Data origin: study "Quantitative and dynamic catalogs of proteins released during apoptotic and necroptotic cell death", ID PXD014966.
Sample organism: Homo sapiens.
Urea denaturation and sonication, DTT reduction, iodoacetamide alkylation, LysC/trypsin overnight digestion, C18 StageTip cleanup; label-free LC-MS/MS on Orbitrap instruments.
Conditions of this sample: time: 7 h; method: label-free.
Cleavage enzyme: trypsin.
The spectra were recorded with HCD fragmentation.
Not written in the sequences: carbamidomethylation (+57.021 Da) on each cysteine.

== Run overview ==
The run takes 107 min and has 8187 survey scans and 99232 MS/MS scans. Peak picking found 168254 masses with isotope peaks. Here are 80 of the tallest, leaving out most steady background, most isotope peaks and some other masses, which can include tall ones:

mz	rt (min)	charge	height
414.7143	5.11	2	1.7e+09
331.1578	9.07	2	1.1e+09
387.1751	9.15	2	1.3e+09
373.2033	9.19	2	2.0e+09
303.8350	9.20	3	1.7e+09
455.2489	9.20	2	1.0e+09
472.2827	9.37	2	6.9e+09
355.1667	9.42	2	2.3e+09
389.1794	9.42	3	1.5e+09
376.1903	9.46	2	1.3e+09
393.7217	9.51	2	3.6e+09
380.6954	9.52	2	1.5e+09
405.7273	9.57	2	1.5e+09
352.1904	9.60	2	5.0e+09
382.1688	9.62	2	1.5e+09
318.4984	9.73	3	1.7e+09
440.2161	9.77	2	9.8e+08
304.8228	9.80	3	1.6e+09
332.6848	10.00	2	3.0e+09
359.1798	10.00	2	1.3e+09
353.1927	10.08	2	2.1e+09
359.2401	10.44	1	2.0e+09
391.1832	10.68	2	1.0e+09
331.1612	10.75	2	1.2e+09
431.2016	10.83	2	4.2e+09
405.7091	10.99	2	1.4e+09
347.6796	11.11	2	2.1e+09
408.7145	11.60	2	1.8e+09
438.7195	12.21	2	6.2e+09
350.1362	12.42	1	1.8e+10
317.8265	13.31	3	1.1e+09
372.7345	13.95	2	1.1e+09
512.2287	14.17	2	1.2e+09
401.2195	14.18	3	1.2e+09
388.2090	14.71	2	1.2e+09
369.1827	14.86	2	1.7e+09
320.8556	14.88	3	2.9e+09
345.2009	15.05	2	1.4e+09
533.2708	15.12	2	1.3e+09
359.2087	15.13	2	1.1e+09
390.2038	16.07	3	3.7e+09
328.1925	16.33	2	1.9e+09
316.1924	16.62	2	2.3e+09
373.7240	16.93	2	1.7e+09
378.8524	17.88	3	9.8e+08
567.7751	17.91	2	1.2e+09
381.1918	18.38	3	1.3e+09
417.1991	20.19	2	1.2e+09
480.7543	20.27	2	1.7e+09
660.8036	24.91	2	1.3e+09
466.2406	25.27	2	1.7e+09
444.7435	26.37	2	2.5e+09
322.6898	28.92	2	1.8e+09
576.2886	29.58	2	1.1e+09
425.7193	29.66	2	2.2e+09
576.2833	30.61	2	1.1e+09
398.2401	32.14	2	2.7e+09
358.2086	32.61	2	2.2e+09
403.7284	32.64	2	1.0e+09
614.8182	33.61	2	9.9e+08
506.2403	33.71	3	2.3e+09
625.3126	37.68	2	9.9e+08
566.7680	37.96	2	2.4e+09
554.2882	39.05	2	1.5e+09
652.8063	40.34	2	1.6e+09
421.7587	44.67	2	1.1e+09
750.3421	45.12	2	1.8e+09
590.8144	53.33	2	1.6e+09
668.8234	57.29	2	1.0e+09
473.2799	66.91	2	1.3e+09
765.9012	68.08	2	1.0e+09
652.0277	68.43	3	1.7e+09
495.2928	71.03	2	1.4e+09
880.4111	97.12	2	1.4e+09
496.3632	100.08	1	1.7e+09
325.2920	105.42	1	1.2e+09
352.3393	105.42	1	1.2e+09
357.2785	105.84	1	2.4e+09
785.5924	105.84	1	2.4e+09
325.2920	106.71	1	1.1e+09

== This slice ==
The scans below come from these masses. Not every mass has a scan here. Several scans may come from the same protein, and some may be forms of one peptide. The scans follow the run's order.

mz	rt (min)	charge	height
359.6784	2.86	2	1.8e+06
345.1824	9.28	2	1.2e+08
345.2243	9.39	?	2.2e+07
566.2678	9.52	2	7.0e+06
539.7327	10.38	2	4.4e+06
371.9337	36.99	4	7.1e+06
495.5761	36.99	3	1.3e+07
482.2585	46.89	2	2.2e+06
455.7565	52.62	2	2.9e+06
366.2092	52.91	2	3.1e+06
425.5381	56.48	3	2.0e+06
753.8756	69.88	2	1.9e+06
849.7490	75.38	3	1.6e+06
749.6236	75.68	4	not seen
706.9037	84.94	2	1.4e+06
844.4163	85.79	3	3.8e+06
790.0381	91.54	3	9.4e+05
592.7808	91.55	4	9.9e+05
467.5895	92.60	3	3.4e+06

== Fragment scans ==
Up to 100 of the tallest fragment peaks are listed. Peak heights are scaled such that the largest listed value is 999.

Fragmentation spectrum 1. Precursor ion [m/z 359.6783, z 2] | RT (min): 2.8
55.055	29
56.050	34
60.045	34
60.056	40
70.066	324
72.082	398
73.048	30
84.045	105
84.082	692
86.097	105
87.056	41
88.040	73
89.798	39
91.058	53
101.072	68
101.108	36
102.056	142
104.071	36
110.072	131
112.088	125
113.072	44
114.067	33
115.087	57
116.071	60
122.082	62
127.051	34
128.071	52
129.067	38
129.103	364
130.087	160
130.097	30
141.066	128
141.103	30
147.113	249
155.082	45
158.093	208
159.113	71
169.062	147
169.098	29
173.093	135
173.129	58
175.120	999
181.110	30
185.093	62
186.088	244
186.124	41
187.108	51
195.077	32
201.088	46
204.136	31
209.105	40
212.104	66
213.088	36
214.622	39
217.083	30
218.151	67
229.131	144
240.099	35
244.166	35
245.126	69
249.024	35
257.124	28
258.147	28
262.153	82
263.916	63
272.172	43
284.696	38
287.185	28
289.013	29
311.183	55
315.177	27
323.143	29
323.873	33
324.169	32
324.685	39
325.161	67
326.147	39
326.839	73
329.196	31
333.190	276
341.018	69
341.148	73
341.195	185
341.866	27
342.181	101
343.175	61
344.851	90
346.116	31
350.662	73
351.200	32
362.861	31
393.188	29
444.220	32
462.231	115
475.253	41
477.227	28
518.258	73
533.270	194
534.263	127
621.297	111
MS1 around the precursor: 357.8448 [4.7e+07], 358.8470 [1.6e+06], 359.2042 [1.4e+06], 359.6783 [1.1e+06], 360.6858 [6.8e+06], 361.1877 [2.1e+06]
Annotated peaks:
y1: 175.120
y2: 262.153
y3: 333.190
y4: 462.231
y5: 533.270
b2: 186.088
b3: 257.124
y2-NH3: 245.126
y3-H2O: 315.177
y4-H2O: 444.220
b2-NH3: 169.062
b3-NH3: 240.099
a2: 158.093
a3: 229.131
S immonium: 60.045
E-H2O immonium: 84.045
N immonium: 87.056
E immonium: 102.056
R-NH3 immonium: 112.088
Putative peptide: ANAEASR - secure, 98%

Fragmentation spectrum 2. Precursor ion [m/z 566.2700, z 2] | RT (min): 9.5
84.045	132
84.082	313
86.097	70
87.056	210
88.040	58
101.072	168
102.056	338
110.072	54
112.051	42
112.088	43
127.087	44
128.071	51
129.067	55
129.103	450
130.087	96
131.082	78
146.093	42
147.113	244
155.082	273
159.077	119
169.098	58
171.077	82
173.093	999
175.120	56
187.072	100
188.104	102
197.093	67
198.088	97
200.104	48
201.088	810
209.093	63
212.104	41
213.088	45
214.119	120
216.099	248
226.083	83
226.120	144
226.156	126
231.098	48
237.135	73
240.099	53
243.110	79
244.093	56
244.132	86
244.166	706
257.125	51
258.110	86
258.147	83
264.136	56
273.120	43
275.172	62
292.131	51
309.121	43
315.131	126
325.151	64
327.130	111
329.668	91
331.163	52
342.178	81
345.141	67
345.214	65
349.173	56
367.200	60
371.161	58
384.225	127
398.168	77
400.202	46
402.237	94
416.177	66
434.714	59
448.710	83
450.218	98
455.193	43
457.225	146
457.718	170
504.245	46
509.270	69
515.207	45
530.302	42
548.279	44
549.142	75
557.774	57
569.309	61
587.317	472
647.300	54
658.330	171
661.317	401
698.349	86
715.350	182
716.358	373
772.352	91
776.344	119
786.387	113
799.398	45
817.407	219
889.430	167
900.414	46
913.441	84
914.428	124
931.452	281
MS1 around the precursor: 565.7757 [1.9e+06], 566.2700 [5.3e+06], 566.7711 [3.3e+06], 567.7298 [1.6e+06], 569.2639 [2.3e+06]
Annotated peaks:
y1: 147.113
y2: 244.166
y3: 345.214
y4: 402.237
y6: 587.317
y7: 716.358
y8: 817.407
y9: 931.452
b2: 201.088
b3: 315.131
b4: 416.177
y1-H2O: 129.103
y1-NH3: 130.087
y2-H2O: 226.156
y4-H2O: 384.225
y6-H2O: 569.309
y7-H2O: 698.349
y8-H2O: 799.398
y8-H2O^2: 400.202
y9-H2O: 913.441
y9-NH3: 914.428
y9-H2O^2: 457.225
y9-NH3^2: 457.718
b4-H2O: 398.168
a2: 173.093
internal GT-CO: 131.082
internal GT: 159.077
internal EG: 187.072
internal NT-CO: 188.104
internal NT-H2O: 198.088
internal TE-H2O: 213.088
internal NT: 216.099
internal EN-H2O: 226.083
internal TE: 231.098
internal GQG: 243.110
internal EN: 244.093
internal ENT-H2O: 327.130
internal ENT: 345.141
E-H2O immonium: 84.045
K-NH3 immonium: 84.082
N immonium: 87.056
Q immonium: 101.072
E immonium: 102.056
Putative peptide: AENTEGQGTPK - secure, 99%

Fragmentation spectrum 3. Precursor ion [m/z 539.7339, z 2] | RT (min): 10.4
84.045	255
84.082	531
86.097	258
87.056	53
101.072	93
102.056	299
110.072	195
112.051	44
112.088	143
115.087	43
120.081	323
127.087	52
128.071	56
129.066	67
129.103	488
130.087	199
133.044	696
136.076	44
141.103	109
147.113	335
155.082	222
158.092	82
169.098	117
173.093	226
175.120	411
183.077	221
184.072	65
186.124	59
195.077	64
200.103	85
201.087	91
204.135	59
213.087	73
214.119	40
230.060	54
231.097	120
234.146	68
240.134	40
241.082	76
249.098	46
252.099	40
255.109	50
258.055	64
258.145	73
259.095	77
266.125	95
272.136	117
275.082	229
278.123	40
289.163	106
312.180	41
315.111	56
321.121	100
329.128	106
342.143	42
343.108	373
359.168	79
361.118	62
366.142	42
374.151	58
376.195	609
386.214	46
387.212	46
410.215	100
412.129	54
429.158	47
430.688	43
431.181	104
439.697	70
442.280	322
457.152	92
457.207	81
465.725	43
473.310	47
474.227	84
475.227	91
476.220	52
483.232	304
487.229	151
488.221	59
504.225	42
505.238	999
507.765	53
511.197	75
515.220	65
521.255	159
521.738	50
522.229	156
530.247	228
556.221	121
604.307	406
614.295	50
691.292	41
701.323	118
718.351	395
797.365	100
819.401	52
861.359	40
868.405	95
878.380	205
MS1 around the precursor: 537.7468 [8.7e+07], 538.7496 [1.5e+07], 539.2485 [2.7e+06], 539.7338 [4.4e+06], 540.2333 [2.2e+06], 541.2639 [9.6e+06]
Annotated peaks:
y1: 175.120
y2: 289.163
y3: 376.195
y4: 505.238
y5: 604.307
y6: 718.351
y7: 878.380
y7^2: 439.697
b2: 201.087
b3: 361.118
y1-NH3: 158.092
y2-NH3: 272.136
y3-NH3: 359.168
y4-H2O: 487.229
y6-NH3: 701.323
y7-NH3: 861.359
y7-H2O^2: 430.688
y7-NH3^2: 431.181
b2-H2O: 183.077
b3-H2O: 343.108
b4-H2O: 457.152
b5-H2O: 556.221
a1: 102.056
a2: 173.093
internal CNV: 374.151
E-H2O immonium: 84.045
N immonium: 87.056
R-NH3 immonium: 112.088
C(cam) immonium: 133.044
Putative peptide: EACNVESNR - secure, 99%

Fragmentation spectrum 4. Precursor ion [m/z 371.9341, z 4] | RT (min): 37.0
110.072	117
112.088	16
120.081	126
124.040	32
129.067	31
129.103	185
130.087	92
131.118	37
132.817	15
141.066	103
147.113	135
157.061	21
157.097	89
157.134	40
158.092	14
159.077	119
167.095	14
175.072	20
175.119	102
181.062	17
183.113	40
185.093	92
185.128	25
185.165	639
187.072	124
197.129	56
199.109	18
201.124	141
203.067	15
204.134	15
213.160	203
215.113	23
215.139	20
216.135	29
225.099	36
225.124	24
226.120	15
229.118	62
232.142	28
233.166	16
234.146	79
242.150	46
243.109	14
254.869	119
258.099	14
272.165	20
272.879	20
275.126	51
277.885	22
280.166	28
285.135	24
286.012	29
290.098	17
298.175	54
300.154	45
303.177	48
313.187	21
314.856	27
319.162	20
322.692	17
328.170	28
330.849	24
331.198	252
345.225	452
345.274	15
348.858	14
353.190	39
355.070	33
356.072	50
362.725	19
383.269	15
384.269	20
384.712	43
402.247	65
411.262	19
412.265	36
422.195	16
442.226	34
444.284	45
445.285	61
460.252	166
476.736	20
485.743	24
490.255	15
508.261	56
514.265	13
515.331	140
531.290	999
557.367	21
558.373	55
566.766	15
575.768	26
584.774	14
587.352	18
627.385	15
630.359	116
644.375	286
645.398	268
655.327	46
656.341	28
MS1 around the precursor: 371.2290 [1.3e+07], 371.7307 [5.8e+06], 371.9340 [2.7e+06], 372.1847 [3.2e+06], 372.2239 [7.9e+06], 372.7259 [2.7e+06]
Annotated peaks:
y1: 147.113
y2: 234.146
y4: 508.261
y5: 655.327
y5^2: 328.170
y6^2: 384.712
y7^2: 442.226
y8^2: 485.743
b2: 187.072
b3: 300.154
y1-H2O: 129.103
y1-NH3: 130.087
y2-H2O: 216.135
y3-H2O: 353.190
y4-H2O: 490.255
y5-H2O^2: 319.162
y8-H2O^2: 476.736
y10-NH3^2: 584.774
a2: 159.077
a3: 272.165
H immonium: 110.072
F immonium: 120.081
Putative peptide: GELQSSDLFHHSK - secure, 99%

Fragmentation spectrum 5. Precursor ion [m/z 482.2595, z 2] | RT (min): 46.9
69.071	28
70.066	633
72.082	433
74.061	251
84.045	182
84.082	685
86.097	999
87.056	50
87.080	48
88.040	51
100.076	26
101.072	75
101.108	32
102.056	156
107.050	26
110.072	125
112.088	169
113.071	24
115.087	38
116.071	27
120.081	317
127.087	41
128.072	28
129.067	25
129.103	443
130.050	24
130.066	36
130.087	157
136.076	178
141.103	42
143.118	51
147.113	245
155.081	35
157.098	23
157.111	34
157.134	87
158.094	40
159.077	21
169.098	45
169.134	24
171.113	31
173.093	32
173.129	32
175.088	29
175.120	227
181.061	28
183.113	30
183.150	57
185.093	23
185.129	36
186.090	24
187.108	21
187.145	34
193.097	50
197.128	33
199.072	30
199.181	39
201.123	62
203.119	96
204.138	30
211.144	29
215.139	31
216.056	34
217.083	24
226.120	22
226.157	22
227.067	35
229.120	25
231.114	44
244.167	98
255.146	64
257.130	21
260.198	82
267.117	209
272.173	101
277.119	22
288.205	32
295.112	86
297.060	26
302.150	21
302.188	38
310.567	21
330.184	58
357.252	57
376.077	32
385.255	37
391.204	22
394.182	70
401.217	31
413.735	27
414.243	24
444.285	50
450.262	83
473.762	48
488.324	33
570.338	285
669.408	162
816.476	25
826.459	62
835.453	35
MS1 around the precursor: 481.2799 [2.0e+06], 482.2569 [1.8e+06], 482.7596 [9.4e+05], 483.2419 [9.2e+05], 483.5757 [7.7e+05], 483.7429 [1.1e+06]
Annotated peaks:
y1: 175.120
y2: 272.173
y3: 385.255
y5: 570.338
y6: 669.408
y7: 816.476
b2: 295.112
b3: 394.182
y1-NH3: 158.094
y2-NH3: 255.146
b2-CH4SO: 231.114
b3-CH4SO: 330.184
a2: 267.117
precursor-CH4SO^2: 450.262
internal VG-CO: 129.103
internal VG: 157.098
internal IP-CO: 183.150
internal GQ: 186.090
internal IP: 211.144
P immonium: 70.066
V immonium: 72.082
Q-NH3 immonium: 84.045
L/I immonium: 86.097
Q immonium: 101.072
R-NH3 immonium: 112.088
F immonium: 120.081
Putative peptide: M[+15.9949]FVGQIPR - secure, 99%

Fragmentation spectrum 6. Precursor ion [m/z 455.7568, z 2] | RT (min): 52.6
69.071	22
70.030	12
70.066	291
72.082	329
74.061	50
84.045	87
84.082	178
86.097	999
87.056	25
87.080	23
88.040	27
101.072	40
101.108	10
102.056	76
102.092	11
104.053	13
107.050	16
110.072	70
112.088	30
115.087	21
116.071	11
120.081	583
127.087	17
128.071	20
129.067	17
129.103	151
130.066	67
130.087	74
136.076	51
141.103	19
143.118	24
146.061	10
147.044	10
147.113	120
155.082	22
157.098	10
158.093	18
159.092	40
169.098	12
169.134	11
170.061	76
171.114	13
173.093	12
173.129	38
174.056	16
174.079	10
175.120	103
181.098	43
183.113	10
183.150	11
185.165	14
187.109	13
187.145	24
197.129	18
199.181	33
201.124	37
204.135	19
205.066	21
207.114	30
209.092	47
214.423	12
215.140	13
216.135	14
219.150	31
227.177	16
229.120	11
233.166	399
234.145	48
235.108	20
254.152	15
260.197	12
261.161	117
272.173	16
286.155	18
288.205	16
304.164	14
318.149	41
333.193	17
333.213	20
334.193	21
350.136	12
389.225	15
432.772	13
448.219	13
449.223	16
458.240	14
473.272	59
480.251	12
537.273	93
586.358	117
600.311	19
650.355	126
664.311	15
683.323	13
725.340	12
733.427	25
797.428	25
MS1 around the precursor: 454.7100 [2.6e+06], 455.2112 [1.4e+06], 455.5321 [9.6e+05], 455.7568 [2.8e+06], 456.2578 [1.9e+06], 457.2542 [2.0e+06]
Annotated peaks:
y1: 147.113
y2: 234.145
y3: 333.213
y4: 480.251
y5: 537.273
y6: 650.355
y7: 797.428
b2: 261.161
y1-H2O: 129.103
y1-NH3: 130.087
y2-H2O: 216.135
y5-CH4SO: 473.272
y6-CH4SO: 586.358
y7-CH4SO: 733.427
a2: 233.166
internal IG-CO: 143.118
internal VS-H2O: 169.098
internal IG: 171.114
internal VS: 187.109
internal GM[+15.9949]: 205.066
internal IGM[+15.9949]: 318.149
V immonium: 72.082
K-NH3 immonium: 84.082
L/I immonium: 86.097
K immonium: 101.108
M immonium: 104.053
F immonium: 120.081
Putative peptide: LFIGM[+15.9949]VSK - secure, 99%

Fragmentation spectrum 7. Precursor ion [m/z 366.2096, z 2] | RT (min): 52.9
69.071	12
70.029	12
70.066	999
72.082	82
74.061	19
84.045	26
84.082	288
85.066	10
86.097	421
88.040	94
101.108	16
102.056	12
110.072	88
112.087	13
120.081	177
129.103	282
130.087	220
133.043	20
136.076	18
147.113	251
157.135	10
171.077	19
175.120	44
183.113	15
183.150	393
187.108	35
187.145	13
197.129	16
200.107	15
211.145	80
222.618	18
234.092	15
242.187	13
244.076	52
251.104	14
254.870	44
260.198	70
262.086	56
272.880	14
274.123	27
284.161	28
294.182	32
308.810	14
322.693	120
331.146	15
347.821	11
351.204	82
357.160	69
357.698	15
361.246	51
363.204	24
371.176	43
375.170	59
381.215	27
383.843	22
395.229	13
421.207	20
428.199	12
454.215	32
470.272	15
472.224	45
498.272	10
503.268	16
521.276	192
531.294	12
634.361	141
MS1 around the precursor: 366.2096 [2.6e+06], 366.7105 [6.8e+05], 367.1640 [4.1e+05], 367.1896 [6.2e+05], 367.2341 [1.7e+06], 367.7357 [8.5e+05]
Annotated peaks:
y1: 147.113
y2: 294.182
y3: 351.204
y6^2: 322.693
b2: 187.108
b3: 284.161
b4: 381.215
y1-H2O: 129.103
y1-NH3: 130.087
b4-H2O: 363.204
precursor-NH3^2: 357.698
internal VP: 197.129
P immonium: 70.066
V immonium: 72.082
K-NH3 immonium: 84.082
K immonium: 101.108
F immonium: 120.081
Putative peptide: SVPPGFK - secure, 98%

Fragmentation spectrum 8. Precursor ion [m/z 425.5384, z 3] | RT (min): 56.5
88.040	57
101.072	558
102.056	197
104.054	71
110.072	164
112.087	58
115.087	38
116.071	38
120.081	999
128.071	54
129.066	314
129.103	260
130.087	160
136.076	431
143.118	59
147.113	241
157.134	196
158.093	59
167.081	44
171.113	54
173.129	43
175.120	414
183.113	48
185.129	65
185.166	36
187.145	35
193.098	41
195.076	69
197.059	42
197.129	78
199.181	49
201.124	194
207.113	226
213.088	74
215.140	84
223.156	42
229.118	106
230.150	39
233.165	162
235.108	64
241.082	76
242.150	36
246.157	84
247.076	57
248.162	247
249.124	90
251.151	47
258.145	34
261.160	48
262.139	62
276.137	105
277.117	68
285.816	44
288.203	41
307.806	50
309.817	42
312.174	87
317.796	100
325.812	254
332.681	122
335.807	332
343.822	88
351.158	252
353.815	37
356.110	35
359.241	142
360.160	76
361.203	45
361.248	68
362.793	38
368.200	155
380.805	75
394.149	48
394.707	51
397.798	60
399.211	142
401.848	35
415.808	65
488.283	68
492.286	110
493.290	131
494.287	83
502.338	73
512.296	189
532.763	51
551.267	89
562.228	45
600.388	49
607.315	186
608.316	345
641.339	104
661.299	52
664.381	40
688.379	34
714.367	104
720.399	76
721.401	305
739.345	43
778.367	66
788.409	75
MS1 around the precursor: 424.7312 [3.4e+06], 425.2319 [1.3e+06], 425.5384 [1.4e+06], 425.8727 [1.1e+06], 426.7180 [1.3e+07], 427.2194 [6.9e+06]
Annotated peaks:
y1: 175.120
y3: 399.211
y4: 512.296
y5: 641.339
y6: 788.409
y6^2: 394.707
y1-NH3: 158.093
y4-H2O: 494.287
b2-H2O: 241.082
b3-H2O: 356.110
a1: 102.056
D immonium: 88.040
H immonium: 110.072
R-NH3 immonium: 112.087
F immonium: 120.081
Putative peptide: EEDLFELSHR - secure, 99%
Probable second peptide in the scan: GALDMLTK [z=2] - b2 129.066, y1 147.113, b3 242.150, y2 248.162, y3 361.248, y4 492.286, y5 607.315, y6 720.399

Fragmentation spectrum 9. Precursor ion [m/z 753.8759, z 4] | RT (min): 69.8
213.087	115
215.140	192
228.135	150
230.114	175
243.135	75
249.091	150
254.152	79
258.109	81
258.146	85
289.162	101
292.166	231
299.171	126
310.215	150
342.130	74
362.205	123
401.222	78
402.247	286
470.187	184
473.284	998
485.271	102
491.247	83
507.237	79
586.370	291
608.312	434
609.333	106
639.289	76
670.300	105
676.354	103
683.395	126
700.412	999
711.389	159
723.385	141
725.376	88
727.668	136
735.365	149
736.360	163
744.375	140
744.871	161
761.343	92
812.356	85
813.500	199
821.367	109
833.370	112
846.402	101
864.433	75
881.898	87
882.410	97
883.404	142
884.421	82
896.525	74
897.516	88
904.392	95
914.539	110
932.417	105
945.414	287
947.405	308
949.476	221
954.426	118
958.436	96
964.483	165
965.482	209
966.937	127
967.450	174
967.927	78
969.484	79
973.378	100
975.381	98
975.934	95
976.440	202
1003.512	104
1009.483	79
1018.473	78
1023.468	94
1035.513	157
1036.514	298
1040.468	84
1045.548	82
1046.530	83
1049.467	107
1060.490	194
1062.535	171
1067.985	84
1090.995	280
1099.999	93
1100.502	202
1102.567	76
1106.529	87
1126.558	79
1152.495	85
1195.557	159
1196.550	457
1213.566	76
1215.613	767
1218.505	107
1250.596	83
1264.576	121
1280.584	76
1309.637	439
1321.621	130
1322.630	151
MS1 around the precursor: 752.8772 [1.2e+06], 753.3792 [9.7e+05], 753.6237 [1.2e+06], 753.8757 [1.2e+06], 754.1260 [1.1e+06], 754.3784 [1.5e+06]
Annotated peaks:
y2: 289.162
y3: 402.247
y4: 473.284
y5: 586.370
y6: 700.412
y7: 813.500
y8: 914.539
b2: 292.166
b6: 761.343
b8: 945.414
b15^2: 881.898
b17^2: 975.934
b18^2: 1049.467
b19^2: 1099.999
b21^2: 1213.566
y6-NH3: 683.395
y8-H2O: 896.525
y8-NH3: 897.516
b17-H2O^2: 966.937
b18-H2O^2: 1040.468
b19-H2O^2: 1090.995
internal NIA: 299.171
internal PDE: 342.130
internal FTI: 362.205
internal PDEQ: 470.187
b17^2 13C: 976.440
b19^2 13C: 1100.502
Putative peptide: YKPDEQPSLM[+15.9949]PHHDASTFTINIALNR with an M+1 precursor - probable, 85%; or other - outside chance, 15%

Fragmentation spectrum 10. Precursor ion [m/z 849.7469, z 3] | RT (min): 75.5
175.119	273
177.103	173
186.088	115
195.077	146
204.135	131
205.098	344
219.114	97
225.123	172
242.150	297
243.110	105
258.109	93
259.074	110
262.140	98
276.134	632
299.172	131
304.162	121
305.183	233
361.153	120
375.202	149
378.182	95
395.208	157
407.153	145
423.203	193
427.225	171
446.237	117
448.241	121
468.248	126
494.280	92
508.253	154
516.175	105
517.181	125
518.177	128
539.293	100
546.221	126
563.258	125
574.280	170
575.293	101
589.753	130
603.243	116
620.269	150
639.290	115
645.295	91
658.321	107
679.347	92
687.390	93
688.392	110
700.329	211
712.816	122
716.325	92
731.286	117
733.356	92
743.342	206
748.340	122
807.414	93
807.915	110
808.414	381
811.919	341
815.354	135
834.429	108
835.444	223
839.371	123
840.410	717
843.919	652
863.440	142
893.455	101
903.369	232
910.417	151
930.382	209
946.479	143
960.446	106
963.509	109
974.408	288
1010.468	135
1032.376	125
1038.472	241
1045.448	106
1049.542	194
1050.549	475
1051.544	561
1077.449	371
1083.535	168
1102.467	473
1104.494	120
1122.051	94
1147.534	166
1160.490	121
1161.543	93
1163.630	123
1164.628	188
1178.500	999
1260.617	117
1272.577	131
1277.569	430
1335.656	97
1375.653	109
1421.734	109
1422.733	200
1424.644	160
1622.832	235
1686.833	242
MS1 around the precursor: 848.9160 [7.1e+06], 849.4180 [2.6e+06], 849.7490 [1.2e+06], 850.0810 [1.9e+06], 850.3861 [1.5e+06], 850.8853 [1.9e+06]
Annotated peaks:
y1: 175.119
y2: 304.162
y4: 508.253
y6^2: 375.202
y7: 863.440
y8: 1010.468
y9: 1147.534
y10: 1260.617
y11: 1375.653
y14: 1686.833
y14^2: 843.919
y15^2: 893.455
b2: 242.150
b3: 299.172
y8-CH4SO: 946.479
y9-CH4SO: 1083.535
y14-CH4SO: 1622.832
y14-CH4SO^2: 811.919
b2-NH3: 225.123
Putative peptide: IQGGYENVPTIDIHM[+15.9949]NQIGFER - secure, 99%
Probable second peptide in the scan: GFAFVTFDDHDSVDK [z=2] - b2 205.098, y2 262.140, b3 276.134, b4 423.203, y4 448.241, y6 700.329, y7 815.354, y8 930.382, y9 1077.449, y10 1178.500, y11 1277.569, y12 1424.644

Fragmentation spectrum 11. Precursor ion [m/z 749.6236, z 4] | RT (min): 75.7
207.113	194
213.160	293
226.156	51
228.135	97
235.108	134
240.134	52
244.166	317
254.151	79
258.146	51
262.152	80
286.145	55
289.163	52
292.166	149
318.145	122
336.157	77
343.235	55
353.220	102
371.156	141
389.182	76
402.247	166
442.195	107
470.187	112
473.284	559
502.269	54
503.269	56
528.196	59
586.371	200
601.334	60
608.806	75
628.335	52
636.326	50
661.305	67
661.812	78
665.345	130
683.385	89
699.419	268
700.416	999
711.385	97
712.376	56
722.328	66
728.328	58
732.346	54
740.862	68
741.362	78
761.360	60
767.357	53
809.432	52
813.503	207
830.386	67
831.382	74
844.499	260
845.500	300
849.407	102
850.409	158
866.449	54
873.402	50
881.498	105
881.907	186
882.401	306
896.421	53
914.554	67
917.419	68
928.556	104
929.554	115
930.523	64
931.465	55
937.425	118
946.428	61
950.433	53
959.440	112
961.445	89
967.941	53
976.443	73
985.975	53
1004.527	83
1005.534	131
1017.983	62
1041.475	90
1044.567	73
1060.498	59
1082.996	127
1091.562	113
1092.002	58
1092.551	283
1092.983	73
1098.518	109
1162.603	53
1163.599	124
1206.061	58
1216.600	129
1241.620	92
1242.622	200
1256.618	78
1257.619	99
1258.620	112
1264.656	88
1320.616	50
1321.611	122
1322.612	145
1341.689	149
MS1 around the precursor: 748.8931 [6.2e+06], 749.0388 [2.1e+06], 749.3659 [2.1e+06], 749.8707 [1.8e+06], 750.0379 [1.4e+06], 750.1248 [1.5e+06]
Annotated peaks:
y2: 289.163
y3: 402.247
y4: 473.284
y5: 586.371
y6: 700.416
y7: 813.503
y8: 914.554
b2: 292.166
b6: 761.360
b16^2: 917.419
b17^2: 967.941
b18^2: 1041.475
b19^2: 1092.002
b19^3: 728.328
y6-NH3: 683.385
b17-NH3^2: 959.440
b19-H2O^2: 1082.996
internal STF-H2O: 318.145
internal STF: 336.157
internal EQPS: 442.195
internal PDEQ: 470.187
Putative peptide: YKPDEQPSLMPHHDASTFTINIALNR - probable, 90%

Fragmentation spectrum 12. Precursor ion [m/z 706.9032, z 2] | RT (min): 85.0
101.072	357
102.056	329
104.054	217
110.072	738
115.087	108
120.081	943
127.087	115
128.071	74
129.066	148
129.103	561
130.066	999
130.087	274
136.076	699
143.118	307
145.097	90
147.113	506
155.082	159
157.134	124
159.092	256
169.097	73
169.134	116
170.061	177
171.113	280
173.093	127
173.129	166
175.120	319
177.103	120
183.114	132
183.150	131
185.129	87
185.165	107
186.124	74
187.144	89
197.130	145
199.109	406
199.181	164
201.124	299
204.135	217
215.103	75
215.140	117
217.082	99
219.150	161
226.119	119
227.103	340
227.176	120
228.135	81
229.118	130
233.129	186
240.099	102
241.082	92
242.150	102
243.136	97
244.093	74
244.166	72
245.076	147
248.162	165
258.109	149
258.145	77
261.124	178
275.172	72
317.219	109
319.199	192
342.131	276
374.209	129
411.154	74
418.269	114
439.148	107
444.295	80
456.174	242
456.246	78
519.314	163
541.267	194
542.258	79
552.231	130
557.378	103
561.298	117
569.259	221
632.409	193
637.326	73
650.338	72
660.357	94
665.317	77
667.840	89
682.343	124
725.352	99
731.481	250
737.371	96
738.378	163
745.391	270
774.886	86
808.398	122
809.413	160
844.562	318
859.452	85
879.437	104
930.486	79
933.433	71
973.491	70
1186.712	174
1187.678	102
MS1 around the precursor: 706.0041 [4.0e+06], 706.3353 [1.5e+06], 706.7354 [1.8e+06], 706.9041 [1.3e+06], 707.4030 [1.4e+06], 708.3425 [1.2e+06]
Annotated peaks:
y1: 147.113
y2: 248.162
y3: 319.199
y4: 418.269
y5: 519.314
y8: 844.562
y11: 1186.712
b2: 227.103
b3: 342.131
b4: 456.174
b5: 569.259
b6: 682.343
y1-H2O: 129.103
y1-NH3: 130.087
b4-NH3: 439.148
b5-NH3: 552.231
b6-NH3: 665.317
a2: 199.109
a5: 541.267
internal DNLL: 456.246
E immonium: 102.056
Putative peptide: PEDNLLVLTVATK - secure, 99%

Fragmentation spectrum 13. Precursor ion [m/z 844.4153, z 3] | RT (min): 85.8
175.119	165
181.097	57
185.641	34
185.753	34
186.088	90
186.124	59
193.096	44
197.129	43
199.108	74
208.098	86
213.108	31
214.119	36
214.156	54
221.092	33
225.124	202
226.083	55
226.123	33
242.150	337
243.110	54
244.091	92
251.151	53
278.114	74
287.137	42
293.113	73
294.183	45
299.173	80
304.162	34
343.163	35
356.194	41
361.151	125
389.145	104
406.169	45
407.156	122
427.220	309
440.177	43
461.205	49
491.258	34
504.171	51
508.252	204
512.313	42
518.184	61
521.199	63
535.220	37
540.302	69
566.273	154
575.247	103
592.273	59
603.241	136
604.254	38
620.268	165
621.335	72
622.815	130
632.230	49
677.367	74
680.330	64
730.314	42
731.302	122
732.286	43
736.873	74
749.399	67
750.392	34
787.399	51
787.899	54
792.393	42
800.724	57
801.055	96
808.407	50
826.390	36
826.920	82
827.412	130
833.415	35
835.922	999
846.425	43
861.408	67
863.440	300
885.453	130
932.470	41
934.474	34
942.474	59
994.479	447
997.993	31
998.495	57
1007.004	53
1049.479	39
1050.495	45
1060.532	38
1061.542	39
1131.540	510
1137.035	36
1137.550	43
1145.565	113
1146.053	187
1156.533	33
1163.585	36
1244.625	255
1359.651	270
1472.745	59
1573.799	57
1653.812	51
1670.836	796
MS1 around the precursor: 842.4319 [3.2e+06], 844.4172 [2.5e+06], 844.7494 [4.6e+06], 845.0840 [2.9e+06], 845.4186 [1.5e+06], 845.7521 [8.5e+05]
Relative to scan 10, this peptide measures about 15.99 Da lighter. Recurring here: scan 10's b2, b3, y1, y2, y4 and y7. Shifted by that mass: scan 10's y8 to 994.479, y9 to 1131.540, y10 to 1244.625, y11 to 1359.651, y14 to 1670.836.
Annotated peaks:
y1: 175.119
y2: 304.162
y4: 508.252
y5: 621.335
y6: 749.399
y7: 863.440
y8: 994.479
y9: 1131.540
y9^2: 566.273
y10: 1244.625
y10^2: 622.815
y11: 1359.651
y11^2: 680.330
y12: 1472.745
y12^2: 736.873
y13^2: 787.399
y14: 1670.836
y14^2: 835.922
y15^2: 885.453
y16^2: 942.474
y17^2: 1007.004
b2: 242.150
b3: 299.173
b4: 356.194
b8: 861.408
y2-NH3: 287.137
y14-NH3: 1653.812
y14-H2O^2: 826.920
y14-NH3^2: 827.412
y17-H2O^2: 997.993
y17-NH3^2: 998.495
y20-NH3^2: 1137.035
b2-NH3: 225.124
b15-NH3^2: 826.390
a2: 214.156
a8: 833.415
internal PT-H2O: 181.097
internal QG: 186.088
internal NV-CO: 186.124
internal GY-CO: 193.096
internal VP: 197.129
internal PT: 199.108
internal NV: 214.119
internal GY: 221.092
internal EN-H2O: 226.083
internal NQ: 243.110
internal EN: 244.091
internal IH: 251.151
internal GGY: 278.114
internal YE: 293.113
internal ENV: 343.163
internal YEN-H2O: 389.145
internal YEN: 407.156
internal PTID: 427.220
internal PTIDI: 540.302
internal PTIDIH: 677.367
y13^2 13C: 787.899
Putative peptide: IQGGYENVPTIDIHMNQIGFER - secure, 99%

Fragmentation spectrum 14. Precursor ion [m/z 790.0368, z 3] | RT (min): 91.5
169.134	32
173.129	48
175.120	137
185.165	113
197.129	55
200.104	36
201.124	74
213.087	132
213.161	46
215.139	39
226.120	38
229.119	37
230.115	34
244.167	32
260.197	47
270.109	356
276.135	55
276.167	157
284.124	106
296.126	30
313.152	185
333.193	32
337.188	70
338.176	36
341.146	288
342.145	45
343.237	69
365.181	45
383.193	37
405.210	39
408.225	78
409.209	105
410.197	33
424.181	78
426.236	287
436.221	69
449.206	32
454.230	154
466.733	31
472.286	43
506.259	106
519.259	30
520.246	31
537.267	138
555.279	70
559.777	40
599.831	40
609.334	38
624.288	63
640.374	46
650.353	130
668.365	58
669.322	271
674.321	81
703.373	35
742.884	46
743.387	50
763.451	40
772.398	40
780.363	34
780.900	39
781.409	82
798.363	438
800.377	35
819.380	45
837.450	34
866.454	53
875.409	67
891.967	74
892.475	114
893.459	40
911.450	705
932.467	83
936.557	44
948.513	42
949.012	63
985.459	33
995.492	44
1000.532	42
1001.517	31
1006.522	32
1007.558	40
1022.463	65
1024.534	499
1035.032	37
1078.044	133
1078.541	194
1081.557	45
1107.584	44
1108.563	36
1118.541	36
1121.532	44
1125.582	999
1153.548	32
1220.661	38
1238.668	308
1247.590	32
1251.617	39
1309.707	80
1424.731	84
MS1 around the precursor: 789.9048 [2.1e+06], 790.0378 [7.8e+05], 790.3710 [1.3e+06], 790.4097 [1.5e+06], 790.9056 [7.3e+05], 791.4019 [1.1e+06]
Annotated peaks:
y2: 333.193
y5: 674.321
y7: 875.409
y8: 1022.463
y9: 1121.532
b7: 819.380
b7^2: 410.197
b8: 932.467
b8^2: 466.733
b9: 1118.541
b9^2: 559.777
b10: 1247.590
b10^2: 624.288
Putative peptide: TTHLHNDLWEVFSNPEDWK - probable, 90%
Probable second peptide in the scan: GPDALTLLEYTETR [z=2] - y1 175.120, b3 270.109, y2 276.167, b4 341.146, y3 405.210, b5 454.230, y4 506.259, b6 555.279, b7 668.365, y5 669.322, y6 798.363, y7 911.450, y8 1024.534, y9 1125.582, y10 1238.668, y11 1309.707, y12 1424.731

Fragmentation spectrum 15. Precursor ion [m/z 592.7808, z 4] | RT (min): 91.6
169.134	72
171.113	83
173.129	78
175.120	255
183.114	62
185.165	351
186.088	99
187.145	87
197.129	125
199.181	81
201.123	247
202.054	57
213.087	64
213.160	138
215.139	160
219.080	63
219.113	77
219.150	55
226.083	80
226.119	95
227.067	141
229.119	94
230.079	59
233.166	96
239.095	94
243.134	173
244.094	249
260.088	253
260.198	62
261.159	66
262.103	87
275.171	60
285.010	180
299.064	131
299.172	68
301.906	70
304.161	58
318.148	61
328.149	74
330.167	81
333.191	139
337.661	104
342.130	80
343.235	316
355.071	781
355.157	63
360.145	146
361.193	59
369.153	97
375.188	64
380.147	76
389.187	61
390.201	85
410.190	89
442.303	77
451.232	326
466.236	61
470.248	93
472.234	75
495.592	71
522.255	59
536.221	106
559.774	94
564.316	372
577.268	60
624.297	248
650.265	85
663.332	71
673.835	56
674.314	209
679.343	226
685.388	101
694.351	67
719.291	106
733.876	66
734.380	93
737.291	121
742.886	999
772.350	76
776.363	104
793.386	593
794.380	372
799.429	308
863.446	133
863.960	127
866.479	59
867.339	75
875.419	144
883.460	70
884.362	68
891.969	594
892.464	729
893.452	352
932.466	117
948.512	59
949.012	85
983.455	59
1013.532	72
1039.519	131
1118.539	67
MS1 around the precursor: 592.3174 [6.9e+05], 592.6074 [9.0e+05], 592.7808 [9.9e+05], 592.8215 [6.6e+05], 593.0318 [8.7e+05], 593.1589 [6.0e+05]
The same neutral mass as scan 14, at another charge and at about the same time. Shared peaks include scan 14's b7^2, b8, b9, b9^2, b10^2, y2 and y5.
Annotated peaks:
y2: 333.191
y4: 577.268
y5: 674.314
y5^2: 337.661
b7^2: 410.190
b8: 932.466
b9: 1118.539
b9^2: 559.774
b10^2: 624.297
b11^2: 673.835
Putative peptide: TTHLHNDLWEVFSNPEDWK - probable, 90%

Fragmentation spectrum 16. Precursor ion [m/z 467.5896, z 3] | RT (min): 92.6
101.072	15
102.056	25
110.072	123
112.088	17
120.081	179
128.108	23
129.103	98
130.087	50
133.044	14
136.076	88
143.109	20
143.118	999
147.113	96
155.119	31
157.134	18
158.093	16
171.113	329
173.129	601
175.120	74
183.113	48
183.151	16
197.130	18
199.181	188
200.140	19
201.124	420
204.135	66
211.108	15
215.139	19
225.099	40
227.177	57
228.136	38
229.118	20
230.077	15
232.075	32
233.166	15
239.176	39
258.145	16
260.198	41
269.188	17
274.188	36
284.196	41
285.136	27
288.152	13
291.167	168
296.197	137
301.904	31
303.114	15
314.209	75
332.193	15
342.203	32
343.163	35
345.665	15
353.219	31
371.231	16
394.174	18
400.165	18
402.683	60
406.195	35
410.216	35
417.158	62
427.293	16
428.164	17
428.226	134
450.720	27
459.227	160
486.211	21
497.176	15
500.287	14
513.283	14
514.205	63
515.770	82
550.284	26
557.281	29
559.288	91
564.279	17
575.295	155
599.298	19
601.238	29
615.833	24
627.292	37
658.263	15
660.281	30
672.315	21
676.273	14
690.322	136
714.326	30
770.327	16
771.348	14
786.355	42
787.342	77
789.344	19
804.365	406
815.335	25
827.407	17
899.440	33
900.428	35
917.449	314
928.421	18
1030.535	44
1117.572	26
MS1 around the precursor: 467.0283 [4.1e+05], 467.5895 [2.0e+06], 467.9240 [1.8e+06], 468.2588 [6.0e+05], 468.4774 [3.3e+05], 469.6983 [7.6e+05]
Annotated peaks:
y1: 147.113
y2: 204.135
y3: 291.167
y4: 428.226
y5: 575.295
y5^2: 288.152
y6: 690.322
y6^2: 345.665
y7: 804.365
y7^2: 402.683
y8: 917.449
y8^2: 459.227
y9: 1030.535
y9^2: 515.770
y10: 1117.572
y10^2: 559.288
y11^2: 615.833
b2: 171.113
b3: 284.196
b4: 371.231
y1-H2O: 129.103
y1-NH3: 130.087
y4-H2O: 410.216
y5-H2O: 557.281
y6-H2O: 672.315
y7-H2O: 786.355
y7-NH3: 787.342
y7-NH3^2: 394.174
y8-H2O: 899.440
y8-NH3: 900.428
y8-NH3^2: 450.720
y10-H2O^2: 550.284
b4-H2O: 353.219
a2: 143.118
internal LS-CO: 173.129
internal LS-H2O: 183.113
internal LL-CO: 199.181
internal LN-CO: 200.140
internal LS: 201.124
internal HS: 225.099
internal LL: 227.177
internal LN: 228.136
internal ND: 230.077
internal FH: 285.136
internal LLS-H2O: 296.197
internal LLS: 314.209
internal LND: 343.163
internal DFH: 400.165
internal LLSL: 427.293
internal NDFH: 514.205
H immonium: 110.072
F immonium: 120.081
Putative peptide: GLLSLLNDFHSGK - secure, 99%

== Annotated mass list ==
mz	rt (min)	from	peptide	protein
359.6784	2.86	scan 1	ANAEASR	PQBP1
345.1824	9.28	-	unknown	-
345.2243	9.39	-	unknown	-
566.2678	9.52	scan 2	AENTEGQGTPK	DNAJC17
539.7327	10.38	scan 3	EACNVESNR	DIAPH3
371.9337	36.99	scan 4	GELQSSDLFHHSK	PLOD1
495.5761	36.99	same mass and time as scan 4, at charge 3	GELQSSDLFHHSK	PLOD1
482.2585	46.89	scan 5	M[+15.9949]FVGQIPR	CELF2
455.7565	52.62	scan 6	LFIGM[+15.9949]VSK	CELF2
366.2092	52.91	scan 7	SVPPGFK	NPLOC4
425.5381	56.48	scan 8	EEDLFELSHR	DIAPH3
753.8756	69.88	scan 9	YKPDEQPSLM[+15.9949]PHHDASTFTINIALNR with an M+1 precursor	PLOD1
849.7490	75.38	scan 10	IQGGYENVPTIDIHM[+15.9949]NQIGFER	PLOD1
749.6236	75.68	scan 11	YKPDEQPSLMPHHDASTFTINIALNR	PLOD1
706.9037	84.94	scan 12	PEDNLLVLTVATK	PLOD1
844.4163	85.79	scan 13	IQGGYENVPTIDIHMNQIGFER	PLOD1
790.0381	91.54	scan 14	TTHLHNDLWEVFSNPEDWK	PLOD1
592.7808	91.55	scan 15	TTHLHNDLWEVFSNPEDWK	PLOD1
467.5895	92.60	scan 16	GLLSLLNDFHSGK	CCDC28A

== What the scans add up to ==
- Scans 3 and 8: 2 peptides of Protein diaphanous homolog 3 (DIAPH3, Q9NSV4). These scans cover residues 397-406 and 1156-1164 of its 1193 residues.
- Scans 4, 9, 10, 11, 12, 13, 14 and 15: 5 peptides of Procollagen-lysine,2-oxoglutarate 5-dioxygenase 1 (PLOD1, Q02809). These scans cover residues 24-36, 464-476, 513-531, 589-610 and 645-670 of its 727 residues.
- Scans 5 and 6: 2 peptides of CUGBP Elav-like family member 2 (CELF2, O95319). These scans cover residues 42-49 and 134-141 of its 508 residues.